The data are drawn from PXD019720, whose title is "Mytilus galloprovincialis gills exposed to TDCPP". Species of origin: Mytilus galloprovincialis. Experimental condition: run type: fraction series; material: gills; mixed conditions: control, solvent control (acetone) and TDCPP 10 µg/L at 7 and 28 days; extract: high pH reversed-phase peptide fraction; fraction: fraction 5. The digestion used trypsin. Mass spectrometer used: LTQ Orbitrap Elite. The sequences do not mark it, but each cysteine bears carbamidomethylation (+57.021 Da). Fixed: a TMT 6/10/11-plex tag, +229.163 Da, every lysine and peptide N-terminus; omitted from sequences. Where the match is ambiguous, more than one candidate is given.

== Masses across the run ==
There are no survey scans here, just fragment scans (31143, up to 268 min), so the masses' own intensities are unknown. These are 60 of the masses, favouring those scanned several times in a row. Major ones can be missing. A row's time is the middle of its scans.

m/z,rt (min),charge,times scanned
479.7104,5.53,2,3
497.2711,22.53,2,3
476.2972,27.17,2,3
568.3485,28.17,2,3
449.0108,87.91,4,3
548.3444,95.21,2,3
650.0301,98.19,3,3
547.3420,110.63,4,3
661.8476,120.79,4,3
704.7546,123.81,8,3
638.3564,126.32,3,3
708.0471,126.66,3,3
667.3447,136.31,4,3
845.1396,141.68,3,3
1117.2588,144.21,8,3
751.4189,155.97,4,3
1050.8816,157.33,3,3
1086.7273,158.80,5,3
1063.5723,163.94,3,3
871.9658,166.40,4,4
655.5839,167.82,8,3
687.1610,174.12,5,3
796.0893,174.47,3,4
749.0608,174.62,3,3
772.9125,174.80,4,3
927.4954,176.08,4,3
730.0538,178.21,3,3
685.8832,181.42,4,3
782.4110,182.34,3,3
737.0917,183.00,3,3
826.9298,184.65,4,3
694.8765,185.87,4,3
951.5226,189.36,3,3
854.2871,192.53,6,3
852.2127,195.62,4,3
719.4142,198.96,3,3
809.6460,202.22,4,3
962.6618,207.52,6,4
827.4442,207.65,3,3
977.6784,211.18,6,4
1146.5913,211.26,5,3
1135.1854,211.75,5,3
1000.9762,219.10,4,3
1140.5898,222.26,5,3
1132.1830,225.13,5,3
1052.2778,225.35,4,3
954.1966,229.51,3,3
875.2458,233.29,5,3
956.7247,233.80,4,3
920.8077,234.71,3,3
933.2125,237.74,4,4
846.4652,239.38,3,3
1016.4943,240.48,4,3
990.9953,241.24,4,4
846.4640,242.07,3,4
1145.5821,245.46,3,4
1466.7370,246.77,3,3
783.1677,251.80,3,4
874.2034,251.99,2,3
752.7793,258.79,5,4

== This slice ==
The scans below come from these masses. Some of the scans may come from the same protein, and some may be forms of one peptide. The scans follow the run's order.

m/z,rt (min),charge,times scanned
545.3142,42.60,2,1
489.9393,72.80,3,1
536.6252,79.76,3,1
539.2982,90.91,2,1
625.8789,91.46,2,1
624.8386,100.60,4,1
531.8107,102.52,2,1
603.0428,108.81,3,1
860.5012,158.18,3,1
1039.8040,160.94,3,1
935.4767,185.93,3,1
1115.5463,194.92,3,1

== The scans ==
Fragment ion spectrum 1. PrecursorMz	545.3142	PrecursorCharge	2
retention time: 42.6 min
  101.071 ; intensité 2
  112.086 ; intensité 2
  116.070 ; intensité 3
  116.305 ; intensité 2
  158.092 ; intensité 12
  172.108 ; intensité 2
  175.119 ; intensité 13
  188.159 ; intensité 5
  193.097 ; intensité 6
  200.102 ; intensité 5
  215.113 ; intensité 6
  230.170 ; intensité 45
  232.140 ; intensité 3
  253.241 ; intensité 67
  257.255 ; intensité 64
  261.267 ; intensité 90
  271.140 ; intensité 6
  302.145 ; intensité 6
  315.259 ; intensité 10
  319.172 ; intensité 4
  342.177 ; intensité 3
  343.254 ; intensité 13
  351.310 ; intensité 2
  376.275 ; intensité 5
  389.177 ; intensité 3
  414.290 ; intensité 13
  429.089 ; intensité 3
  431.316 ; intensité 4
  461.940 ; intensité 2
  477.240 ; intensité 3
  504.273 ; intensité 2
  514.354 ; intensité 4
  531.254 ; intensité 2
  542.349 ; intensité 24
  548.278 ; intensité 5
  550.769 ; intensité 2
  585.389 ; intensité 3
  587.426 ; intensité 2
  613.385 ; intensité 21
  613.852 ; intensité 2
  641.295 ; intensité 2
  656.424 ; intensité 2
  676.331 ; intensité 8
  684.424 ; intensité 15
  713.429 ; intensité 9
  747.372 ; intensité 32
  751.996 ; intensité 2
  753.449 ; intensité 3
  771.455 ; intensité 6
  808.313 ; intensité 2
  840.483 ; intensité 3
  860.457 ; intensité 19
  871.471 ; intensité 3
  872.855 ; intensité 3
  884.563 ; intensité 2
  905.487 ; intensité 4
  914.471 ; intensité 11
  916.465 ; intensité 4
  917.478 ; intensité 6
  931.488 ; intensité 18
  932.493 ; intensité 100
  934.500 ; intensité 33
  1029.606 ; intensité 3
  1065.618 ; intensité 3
Top hit: LAQAASSGR
Certainty: almost certain
Other possibilities: n/a
Protein: Erythrocyte membrane protein band 4.1 (MGAL_10B051816, A0A8B6ENJ2)
Assignments:
- 101.071: immonium Q
- 112.086: immonium R-NH3
- 158.092: y_1-NH3
- 175.119: y_1
- 215.113: y_2-NH3
- 230.170: intact tag
- 232.140: y_2
- 271.140: int. AQA
- 302.145: y_3-NH3
- 315.259: a_1
- 319.172: y_3
- 342.177: int. AQAA
- 343.254: b_1
- 389.177: y_4-NH3
- 414.290: b_2
- 477.240: y_5
- 514.354: a_3
- 531.254: y_6-NH3
- 542.349: b_3
- 548.278: y_6
- 585.389: a_4
- 613.385: b_4
- 656.424: a_5
- 676.331: y_7
- 684.424: b_5
- 747.372: y_8
- 753.449: b_6-H2O
- 771.455: b_6
- 840.483: b_7-H2O

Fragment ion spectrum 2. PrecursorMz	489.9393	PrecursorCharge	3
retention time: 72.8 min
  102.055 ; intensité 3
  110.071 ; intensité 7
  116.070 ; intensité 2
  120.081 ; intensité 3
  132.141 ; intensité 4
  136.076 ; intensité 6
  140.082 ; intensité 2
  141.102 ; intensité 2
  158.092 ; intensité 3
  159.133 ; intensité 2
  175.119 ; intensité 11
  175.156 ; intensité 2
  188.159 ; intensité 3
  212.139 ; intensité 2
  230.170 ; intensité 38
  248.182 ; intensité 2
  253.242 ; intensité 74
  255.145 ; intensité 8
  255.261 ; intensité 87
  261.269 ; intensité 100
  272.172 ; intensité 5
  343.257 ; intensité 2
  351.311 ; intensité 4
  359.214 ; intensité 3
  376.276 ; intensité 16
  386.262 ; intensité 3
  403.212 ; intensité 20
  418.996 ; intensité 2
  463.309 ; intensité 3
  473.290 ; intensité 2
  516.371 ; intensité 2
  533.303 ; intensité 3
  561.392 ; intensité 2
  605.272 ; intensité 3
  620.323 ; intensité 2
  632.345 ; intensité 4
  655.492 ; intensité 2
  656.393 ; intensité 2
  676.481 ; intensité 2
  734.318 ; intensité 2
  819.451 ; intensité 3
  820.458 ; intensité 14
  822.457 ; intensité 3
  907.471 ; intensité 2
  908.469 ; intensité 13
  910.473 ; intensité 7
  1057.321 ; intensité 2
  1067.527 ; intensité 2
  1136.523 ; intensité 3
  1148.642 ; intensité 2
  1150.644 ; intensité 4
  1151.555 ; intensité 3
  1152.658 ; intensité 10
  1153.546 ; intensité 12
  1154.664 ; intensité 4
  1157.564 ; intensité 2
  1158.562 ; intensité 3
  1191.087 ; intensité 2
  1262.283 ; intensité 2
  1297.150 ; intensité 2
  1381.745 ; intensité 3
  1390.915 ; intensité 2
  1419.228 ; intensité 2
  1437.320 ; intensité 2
Top hit: FKESDMPR
Certainty: highly likely
Other possibilities: n/a
Protein: Erythrocyte membrane protein band 4.1 (MGAL_10B051816, A0A8B6ENJ2)
Assignments:
- 102.055: immonium E
- 120.081: immonium F
- 158.092: y_1-NH3
- 175.119: y_1
- 230.170: intact tag
- 255.145: y_2-NH3
- 272.172: y_2
- 403.212: y_3
- 533.303: b_5^2
- 605.272: y_5
- 734.318: y_6

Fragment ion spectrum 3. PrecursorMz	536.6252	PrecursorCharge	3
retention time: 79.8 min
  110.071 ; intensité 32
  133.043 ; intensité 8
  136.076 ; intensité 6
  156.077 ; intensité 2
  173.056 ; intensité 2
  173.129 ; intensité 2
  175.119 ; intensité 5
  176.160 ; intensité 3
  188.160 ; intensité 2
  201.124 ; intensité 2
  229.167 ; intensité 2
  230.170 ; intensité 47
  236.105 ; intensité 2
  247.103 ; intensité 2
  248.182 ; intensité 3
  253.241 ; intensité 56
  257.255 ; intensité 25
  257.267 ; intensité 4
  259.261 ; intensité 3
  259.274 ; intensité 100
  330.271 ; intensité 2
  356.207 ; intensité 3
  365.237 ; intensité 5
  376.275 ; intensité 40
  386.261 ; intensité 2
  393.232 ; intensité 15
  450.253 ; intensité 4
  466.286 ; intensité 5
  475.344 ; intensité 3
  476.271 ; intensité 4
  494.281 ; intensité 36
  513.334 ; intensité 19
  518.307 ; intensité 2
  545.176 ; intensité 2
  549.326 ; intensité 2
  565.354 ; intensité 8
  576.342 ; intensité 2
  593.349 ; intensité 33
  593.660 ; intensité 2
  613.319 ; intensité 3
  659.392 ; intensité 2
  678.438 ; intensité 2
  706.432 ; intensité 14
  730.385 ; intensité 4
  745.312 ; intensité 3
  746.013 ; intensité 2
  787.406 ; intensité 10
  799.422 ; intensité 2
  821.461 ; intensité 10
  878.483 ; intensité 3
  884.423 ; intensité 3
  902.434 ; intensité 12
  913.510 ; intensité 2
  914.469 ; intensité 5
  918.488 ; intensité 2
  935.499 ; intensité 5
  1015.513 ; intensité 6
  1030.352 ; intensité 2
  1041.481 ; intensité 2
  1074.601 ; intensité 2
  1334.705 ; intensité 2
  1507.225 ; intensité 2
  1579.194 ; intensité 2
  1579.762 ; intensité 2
Top hit: YTVLN(+0.98)GGCHK
Certainty: almost certain
Other possibilities: n/a
Protein: C-type lectin domain-containing protein (MGAL_10B070121, A0A8B6HL76)
Assignments:
- 110.071: immonium H
- 133.043: immonium C(cam)
- 136.076: immonium Y
- 173.056: int. N(+0.98)G
- 173.129: int. TV-CO
- 201.124: int. TV
- 230.170: intact tag
- 365.237: a_1
- 376.275: y_1
- 393.232: b_1
- 466.286: a_2
- 476.271: b_2-H2O
- 494.281: b_2
- 513.334: y_2
- 565.354: a_3
- 593.349: b_3
- 678.438: a_4
- 706.432: b_4
- 730.385: y_4
- 787.406: y_5
- 821.461: b_5
- 878.483: b_6
- 902.434: y_6
- 935.499: b_7
- 1015.513: y_7

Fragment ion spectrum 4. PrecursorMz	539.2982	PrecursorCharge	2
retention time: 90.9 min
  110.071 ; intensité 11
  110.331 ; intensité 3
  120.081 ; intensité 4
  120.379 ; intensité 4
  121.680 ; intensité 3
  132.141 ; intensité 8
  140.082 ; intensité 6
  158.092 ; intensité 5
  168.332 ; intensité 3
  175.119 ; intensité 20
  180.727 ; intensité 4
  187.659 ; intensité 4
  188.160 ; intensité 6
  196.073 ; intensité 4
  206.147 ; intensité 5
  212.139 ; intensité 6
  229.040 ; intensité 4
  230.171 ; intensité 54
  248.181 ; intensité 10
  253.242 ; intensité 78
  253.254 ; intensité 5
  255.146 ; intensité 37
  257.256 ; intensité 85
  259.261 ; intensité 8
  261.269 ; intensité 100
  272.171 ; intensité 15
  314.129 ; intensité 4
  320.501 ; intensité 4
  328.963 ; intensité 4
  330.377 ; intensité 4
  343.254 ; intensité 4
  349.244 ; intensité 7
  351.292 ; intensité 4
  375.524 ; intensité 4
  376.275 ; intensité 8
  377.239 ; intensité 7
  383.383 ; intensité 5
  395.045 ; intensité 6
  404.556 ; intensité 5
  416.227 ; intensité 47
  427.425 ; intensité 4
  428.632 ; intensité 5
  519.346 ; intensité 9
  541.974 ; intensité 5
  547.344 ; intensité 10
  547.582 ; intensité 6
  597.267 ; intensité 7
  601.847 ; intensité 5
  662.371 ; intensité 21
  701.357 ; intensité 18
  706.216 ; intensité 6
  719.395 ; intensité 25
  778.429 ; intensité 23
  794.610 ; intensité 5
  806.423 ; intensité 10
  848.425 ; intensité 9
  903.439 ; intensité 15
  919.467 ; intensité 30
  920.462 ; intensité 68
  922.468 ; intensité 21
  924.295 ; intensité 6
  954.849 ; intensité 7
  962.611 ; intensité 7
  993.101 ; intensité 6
Top hit: FGLDGSPR
Certainty: almost certain
Other possibilities: n/a
Protein: UBC core domain-containing protein (MGAL_10B035011, A0A8B6FGE9)
Assignments:
- 120.081: immonium F
- 158.092: y_1-NH3
- 175.119: y_1
- 230.171: intact tag
- 255.146: y_2-NH3
- 272.171: y_2
- 349.244: a_1
- 377.239: b_1
- 416.227: y_4
- 519.346: a_3
- 547.344: b_3
- 662.371: b_4
- 701.357: y_7
- 719.395: b_5
- 778.429: a_6
- 806.423: b_6

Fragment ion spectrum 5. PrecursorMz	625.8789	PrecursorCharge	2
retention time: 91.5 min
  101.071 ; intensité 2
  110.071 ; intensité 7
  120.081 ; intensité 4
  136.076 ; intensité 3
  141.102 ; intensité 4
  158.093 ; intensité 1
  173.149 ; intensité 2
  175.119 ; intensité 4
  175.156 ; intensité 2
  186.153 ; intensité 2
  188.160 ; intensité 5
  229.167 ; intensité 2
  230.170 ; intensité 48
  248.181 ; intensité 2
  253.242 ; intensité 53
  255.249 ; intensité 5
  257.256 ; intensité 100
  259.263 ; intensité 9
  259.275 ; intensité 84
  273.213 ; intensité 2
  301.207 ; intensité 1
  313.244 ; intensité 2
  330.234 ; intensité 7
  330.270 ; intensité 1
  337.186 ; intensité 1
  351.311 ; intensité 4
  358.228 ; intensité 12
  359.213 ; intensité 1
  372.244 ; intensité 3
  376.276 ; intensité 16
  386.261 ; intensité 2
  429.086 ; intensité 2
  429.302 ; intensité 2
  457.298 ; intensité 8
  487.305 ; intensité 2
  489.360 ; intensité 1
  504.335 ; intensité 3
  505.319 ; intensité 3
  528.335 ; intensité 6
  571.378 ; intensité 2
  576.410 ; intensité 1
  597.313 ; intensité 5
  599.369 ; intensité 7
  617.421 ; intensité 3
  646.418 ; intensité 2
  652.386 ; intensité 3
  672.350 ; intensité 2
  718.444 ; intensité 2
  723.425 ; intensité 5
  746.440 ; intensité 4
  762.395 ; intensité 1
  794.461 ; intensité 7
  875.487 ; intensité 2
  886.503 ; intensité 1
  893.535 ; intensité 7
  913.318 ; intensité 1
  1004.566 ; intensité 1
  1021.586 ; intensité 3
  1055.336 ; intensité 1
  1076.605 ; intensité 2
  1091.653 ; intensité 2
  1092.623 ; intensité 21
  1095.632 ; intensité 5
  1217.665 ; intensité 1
Top hit: QVAAFEK
Certainty: almost certain
Other possibilities: n/a
Protein: Smoothelin (MGAL_10B010372, A0A8B6CU42)
Assignments:
- 101.071: immonium Q
- 120.081: immonium F
- 230.170: intact tag
- 330.234: a_1
- 358.228: b_1
- 376.276: y_1
- 429.302: a_2
- 457.298: b_2
- 487.305: y_2-H2O
- 505.319: y_2
- 528.335: b_3
- 571.378: a_4
- 599.369: b_4
- 652.386: y_3
- 718.444: a_5
- 723.425: y_4
- 746.440: b_5
- 794.461: y_5
- 875.487: b_6
- 893.535: y_6

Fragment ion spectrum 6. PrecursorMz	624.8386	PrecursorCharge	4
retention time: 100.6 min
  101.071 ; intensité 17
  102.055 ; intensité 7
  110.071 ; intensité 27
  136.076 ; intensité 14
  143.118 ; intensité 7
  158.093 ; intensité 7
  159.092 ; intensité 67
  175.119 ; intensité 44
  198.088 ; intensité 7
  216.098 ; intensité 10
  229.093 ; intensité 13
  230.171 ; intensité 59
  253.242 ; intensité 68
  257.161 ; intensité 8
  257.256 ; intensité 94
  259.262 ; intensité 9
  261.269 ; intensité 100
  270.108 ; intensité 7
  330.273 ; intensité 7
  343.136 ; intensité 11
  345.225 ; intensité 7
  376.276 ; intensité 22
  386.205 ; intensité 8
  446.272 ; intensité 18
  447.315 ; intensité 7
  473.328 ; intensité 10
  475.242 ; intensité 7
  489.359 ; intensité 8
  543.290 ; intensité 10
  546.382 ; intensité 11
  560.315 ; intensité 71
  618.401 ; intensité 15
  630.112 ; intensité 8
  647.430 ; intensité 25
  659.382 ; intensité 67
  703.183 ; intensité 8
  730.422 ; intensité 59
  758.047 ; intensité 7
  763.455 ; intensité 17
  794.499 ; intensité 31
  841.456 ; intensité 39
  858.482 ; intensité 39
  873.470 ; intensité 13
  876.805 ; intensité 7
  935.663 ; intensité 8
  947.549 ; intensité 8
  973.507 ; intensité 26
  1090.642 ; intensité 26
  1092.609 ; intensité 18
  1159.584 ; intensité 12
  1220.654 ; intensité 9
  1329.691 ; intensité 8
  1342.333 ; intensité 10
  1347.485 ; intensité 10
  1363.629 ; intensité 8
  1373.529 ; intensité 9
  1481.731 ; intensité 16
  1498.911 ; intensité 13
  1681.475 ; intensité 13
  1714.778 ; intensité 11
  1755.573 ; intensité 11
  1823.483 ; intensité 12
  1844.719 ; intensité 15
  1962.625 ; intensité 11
Top hit: GKEHIGQEWDQAVNTAVR
Certainty: almost certain
Other possibilities: n/a
Protein: Erythrocyte membrane protein band 4.1 (MGAL_10B051816, A0A8B6ENJ2)
Assignments:
- 101.071: immonium Q
- 102.055: immonium E
- 110.071: immonium H
- 158.093: y_1-NH3
- 159.092: immonium W
- 175.119: y_1
- 230.171: intact tag
- 257.161: y_2-NH3
- 345.225: y_3
- 386.205: int. AVNT
- 446.272: y_4
- 543.290: y_5-NH3
- 560.315: y_5
- 659.382: y_6
- 730.422: y_7
- 841.456: y_8-NH3
- 858.482: y_8
- 973.507: y_9
- 1159.584: y_10

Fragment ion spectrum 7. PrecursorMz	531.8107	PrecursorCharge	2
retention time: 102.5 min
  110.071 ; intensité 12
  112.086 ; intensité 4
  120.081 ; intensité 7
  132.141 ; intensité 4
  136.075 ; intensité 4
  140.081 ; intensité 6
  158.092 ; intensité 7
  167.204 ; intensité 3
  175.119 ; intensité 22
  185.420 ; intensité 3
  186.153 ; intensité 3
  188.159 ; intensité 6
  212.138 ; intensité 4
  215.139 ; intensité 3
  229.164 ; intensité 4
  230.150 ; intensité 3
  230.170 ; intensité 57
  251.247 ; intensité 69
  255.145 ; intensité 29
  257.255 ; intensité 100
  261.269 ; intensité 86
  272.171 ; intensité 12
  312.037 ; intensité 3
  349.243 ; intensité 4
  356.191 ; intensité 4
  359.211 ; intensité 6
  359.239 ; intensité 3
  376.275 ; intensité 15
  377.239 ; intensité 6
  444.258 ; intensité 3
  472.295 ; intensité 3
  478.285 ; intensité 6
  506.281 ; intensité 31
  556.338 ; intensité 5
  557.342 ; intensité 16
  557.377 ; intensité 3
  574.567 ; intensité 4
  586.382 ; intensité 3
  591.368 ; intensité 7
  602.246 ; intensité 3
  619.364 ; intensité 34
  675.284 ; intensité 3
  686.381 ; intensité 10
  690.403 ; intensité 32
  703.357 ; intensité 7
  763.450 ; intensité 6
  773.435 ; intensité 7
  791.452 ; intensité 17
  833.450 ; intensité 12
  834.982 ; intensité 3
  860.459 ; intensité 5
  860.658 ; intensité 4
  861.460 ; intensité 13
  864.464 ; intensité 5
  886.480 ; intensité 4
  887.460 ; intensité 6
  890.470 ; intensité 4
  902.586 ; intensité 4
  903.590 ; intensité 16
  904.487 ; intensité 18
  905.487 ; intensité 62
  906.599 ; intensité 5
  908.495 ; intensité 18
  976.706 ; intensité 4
Top hit: FEIATPR
Certainty: almost certain
Other possibilities: n/a
Protein: Protocadherin Fat 4 (MGAL_10B063064, A0A8B6DLH2)
Assignments:
- 112.086: immonium R-NH3
- 120.081: immonium F
- 158.092: y_1-NH3
- 175.119: y_1
- 230.170: intact tag
- 255.145: y_2-NH3
- 272.171: y_2
- 349.243: a_1
- 356.191: y_3-NH3
- 377.239: b_1
- 444.258: y_4
- 478.285: a_2
- 506.281: b_2
- 557.342: y_5
- 591.368: a_3
- 619.364: b_3
- 686.381: y_6
- 690.403: b_4
- 763.450: a_5
- 773.435: b_5-H2O
- 791.452: b_5

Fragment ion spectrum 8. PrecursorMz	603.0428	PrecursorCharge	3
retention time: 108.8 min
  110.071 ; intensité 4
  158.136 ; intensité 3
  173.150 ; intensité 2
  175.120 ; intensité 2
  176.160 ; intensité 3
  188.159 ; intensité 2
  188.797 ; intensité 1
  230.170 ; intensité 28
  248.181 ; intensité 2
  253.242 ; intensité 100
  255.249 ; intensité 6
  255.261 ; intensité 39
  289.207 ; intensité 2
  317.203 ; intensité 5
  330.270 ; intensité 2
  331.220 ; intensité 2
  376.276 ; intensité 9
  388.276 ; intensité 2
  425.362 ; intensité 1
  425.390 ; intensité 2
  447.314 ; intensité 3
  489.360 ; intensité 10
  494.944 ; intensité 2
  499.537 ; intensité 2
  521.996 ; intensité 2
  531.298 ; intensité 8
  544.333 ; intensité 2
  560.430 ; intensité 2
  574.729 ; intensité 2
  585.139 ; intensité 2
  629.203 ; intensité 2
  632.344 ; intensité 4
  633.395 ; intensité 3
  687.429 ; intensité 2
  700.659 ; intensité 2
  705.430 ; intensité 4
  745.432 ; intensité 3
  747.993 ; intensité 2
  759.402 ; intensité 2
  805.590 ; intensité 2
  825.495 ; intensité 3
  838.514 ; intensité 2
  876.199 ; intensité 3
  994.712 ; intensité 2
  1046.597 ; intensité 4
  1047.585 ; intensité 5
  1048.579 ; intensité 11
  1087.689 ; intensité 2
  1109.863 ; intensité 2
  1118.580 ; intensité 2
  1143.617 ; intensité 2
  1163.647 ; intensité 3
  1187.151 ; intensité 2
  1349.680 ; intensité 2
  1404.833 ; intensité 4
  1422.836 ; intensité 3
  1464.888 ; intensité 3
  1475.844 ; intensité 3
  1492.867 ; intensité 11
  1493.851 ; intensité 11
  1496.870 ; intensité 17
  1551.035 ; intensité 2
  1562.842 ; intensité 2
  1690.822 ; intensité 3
Top hit: SVDTLKTDLK
Certainty: highly likely
Other possibilities: n/a
Protein: C-type lectin domain-containing protein (MGAL_10B070121, A0A8B6HL76)
Assignments:
- 230.170: intact tag
- 289.207: a_1
- 317.203: b_1
- 376.276: y_1
- 388.276: a_2
- 489.360: y_2
- 531.298: b_3
- 632.344: b_4
- 687.429: y_4-H2O
- 705.430: y_4
- 745.432: b_5

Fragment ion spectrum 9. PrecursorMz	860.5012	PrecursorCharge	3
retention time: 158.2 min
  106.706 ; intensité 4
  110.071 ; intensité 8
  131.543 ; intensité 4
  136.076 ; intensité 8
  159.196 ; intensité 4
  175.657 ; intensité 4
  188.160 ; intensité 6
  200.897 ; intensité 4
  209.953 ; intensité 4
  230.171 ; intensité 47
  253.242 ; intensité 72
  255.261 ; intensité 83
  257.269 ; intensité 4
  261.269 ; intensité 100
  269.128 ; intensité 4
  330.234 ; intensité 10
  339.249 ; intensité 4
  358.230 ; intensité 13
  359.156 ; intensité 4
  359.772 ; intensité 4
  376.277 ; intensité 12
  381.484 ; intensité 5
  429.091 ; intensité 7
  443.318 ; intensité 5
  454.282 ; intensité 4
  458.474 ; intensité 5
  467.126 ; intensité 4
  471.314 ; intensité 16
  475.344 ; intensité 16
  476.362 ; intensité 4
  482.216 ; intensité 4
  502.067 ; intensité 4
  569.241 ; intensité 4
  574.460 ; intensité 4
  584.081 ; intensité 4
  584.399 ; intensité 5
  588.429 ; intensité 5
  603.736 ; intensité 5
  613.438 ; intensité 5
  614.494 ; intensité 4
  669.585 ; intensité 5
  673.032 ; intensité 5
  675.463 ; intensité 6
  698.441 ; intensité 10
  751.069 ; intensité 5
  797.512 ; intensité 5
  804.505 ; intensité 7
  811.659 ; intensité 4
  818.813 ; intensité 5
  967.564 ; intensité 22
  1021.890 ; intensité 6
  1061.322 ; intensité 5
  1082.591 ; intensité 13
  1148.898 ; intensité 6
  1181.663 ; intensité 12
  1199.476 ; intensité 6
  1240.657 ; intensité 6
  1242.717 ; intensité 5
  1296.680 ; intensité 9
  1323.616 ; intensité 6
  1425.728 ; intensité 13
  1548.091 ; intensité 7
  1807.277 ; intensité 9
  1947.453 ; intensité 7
Top hit: QILNVKEDVDYESLVK
Certainty: almost certain
Other possibilities: n/a
Protein: Mitochondrial import inner membrane translocase subunit TIM16 (MGAL_10B064339, A0A8B6DLJ7)
Assignments:
- 136.076: immonium Y
- 230.171: intact tag
- 330.234: a_1
- 358.230: b_1
- 376.277: y_1
- 443.318: a_2
- 454.282: b_2-NH3
- 471.314: b_2
- 475.344: y_2
- 584.399: b_3
- 588.429: y_3
- 675.463: y_4
- 698.441: b_4
- 797.512: b_5
- 804.505: y_5
- 967.564: y_6
- 1082.591: y_7
- 1181.663: y_8
- 1296.680: y_9
- 1425.728: y_10

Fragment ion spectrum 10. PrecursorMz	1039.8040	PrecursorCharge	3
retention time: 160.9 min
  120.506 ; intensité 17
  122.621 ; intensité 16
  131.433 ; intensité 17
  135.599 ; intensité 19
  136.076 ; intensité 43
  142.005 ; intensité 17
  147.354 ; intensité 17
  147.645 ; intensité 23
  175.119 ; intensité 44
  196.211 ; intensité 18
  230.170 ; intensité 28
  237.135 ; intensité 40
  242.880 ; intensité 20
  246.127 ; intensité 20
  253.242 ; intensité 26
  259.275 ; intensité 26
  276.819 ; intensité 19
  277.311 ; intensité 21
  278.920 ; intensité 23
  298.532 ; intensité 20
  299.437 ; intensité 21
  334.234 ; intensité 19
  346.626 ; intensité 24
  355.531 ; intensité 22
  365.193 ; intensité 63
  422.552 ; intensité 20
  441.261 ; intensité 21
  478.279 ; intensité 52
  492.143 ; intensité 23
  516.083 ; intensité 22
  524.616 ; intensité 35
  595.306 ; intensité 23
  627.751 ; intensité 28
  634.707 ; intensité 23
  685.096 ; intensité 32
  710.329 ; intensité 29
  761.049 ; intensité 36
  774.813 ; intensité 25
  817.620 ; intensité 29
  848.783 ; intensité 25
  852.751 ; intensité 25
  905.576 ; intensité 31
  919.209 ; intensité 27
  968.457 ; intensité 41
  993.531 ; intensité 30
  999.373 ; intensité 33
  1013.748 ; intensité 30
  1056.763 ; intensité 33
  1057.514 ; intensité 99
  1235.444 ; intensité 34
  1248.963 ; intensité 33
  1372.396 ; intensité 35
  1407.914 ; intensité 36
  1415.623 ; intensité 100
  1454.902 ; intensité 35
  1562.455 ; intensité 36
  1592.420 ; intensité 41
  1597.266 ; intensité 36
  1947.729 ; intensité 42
Top hit: not identified

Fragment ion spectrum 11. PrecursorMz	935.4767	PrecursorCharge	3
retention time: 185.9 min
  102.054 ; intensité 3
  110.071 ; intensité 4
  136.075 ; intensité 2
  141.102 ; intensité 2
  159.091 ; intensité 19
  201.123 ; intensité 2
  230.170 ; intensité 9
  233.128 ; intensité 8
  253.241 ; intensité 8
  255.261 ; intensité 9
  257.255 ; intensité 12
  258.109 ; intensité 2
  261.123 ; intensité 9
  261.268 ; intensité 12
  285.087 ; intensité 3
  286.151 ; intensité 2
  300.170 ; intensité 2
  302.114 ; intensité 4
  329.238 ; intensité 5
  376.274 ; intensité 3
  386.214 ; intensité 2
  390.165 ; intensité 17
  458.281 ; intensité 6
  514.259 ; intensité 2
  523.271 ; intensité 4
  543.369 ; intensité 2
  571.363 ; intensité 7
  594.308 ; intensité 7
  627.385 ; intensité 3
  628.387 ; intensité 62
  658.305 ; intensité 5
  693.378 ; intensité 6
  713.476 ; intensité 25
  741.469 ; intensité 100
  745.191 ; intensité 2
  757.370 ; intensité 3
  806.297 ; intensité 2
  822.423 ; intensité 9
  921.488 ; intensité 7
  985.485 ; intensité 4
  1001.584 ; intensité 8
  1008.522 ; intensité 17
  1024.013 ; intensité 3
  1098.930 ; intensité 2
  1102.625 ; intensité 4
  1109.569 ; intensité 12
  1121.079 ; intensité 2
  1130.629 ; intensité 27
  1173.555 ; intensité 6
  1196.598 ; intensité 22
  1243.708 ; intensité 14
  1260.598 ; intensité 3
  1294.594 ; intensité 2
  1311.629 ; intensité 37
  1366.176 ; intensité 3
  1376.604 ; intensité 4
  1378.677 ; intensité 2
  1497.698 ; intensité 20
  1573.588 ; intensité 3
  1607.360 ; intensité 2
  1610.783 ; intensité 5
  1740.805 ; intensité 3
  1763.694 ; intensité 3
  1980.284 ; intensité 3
Top hit: VELGIPYELWDSTSVEVAHM(+15.99)QR
Certainty: almost certain
Other possibilities: n/a
Protein: CCHC-type domain-containing protein (MGAL_10B061343, A0A8B6F950)
Assignments:
- 102.054: immonium E
- 110.071: immonium H
- 136.075: immonium Y
- 159.091: immonium W
- 230.170: intact tag
- 233.128: int. PY-CO
- 261.123: int. PY
- 286.151: y_2-NH3
- 300.170: int. LW
- 302.114: int. WD
- 329.238: b_1
- 386.214: y_3-CH4SO
- 390.165: int. PYE
- 458.281: b_2
- 523.271: y_4-CH4SO
- 543.369: a_3
- 571.363: b_3
- 594.308: y_5-CH4SO
- 628.387: b_4
- 658.305: y_5
- 693.378: y_6-CH4SO
- 713.476: a_5
- 741.469: b_5
- 757.370: y_6
- 822.423: y_7-CH4SO
- 921.488: y_8-CH4SO
- 985.485: y_8
- 1001.584: b_7
- 1008.522: y_9-CH4SO
- 1102.625: a_8
- 1109.569: y_10-CH4SO
- 1130.629: b_8
- 1173.555: y_10
- 1196.598: y_11-CH4SO
- 1243.708: b_9
- 1260.598: y_11
- 1311.629: y_12-CH4SO
- 1497.698: y_13-CH4SO
- 1610.783: y_14-CH4SO

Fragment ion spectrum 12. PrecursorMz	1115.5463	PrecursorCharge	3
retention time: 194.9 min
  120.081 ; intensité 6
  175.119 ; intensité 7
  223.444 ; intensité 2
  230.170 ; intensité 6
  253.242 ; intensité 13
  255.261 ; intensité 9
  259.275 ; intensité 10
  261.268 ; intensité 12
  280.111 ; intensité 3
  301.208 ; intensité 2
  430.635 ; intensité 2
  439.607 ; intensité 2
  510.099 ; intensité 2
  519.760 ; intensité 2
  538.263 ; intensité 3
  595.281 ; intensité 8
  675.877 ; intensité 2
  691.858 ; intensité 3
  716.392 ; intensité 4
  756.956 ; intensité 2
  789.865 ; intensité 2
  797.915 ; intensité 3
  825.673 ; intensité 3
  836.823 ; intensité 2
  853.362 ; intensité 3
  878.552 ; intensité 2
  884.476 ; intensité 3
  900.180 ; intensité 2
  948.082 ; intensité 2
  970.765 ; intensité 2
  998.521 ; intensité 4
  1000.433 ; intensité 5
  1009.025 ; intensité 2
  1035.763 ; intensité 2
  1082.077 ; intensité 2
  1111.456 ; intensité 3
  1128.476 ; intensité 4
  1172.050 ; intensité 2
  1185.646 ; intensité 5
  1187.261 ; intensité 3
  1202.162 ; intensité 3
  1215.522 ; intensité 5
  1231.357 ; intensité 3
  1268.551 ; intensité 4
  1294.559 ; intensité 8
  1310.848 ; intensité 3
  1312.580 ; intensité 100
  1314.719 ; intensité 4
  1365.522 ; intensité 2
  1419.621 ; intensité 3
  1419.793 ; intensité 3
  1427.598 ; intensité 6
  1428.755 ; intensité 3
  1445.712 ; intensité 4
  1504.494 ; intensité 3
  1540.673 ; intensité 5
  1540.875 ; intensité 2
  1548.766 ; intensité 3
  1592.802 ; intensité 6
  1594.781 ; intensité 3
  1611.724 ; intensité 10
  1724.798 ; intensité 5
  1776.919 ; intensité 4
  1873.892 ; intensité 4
Top hit: AFERPANLGQCFIAIDPSQFEEGFTDR
Certainty: almost certain
Other possibilities: n/a
Protein: Malate dehydrogenase (MGAL_10B027421, A0A8B6GUL8)
Assignments:
- 120.081: immonium F
- 175.119: y_1
- 230.170: intact tag
- 301.208: b_1
- 538.263: y_4
- 595.281: y_5
- 716.392: b_4-NH3
- 853.362: y_7
- 884.476: b_6-NH3
- 998.521: b_7-NH3
- 1000.433: y_8
- 1111.456: y_9-NH3
- 1128.476: y_9
- 1185.646: b_9
- 1215.522: y_10
- 1294.559: y_11-H2O
- 1312.580: y_11
- 1427.598: y_12
- 1540.673: y_13
- 1611.724: y_14
- 1724.798: y_15

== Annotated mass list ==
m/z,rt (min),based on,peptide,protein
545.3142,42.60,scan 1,LAQAASSGR,Erythrocyte membrane protein band 4.1 (A0A8B6ENJ2)
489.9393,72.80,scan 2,FKESDMPR,Erythrocyte membrane protein band 4.1 (A0A8B6ENJ2)
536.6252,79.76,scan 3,YTVLN(+0.98)GGCHK,C-type lectin domain-containing protein (A0A8B6HL76)
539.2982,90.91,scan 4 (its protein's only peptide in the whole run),FGLDGSPR,UBC core domain-containing protein (A0A8B6FGE9) (rests on one peptide)
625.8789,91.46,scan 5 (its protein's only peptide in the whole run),QVAAFEK,Smoothelin (A0A8B6CU42) (rests on one peptide)
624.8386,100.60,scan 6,GKEHIGQEWDQAVNTAVR,Erythrocyte membrane protein band 4.1 (A0A8B6ENJ2)
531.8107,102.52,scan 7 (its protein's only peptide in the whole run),FEIATPR,Protocadherin Fat 4 (A0A8B6DLH2) (rests on one peptide)
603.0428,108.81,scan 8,SVDTLKTDLK,C-type lectin domain-containing protein (A0A8B6HL76)
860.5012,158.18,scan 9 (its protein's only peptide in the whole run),QILNVKEDVDYESLVK,Mitochondrial import inner membrane translocase subunit TIM16 (A0A8B6DLJ7) (rests on one peptide)
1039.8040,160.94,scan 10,no label,-
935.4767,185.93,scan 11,VELGIPYELWDSTSVEVAHM(+15.99)QR,CCHC-type domain-containing protein (A0A8B6F950)
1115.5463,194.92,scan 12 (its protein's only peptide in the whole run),AFERPANLGQCFIAIDPSQFEEGFTDR,Malate dehydrogenase (A0A8B6GUL8) (rests on one peptide)

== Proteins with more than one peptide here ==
- Scans 1, 2 and 6: 3 peptides of Erythrocyte membrane protein band 4.1 (MGAL_10B051816, A0A8B6ENJ2). These scans cover residues 13-21, 305-312 and 556-573 of its 659 residues.
- Scans 3 and 8: 2 peptides of C-type lectin domain-containing protein (MGAL_10B070121, A0A8B6HL76). These scans cover residues 31-40 and 43-52 of its 265 residues.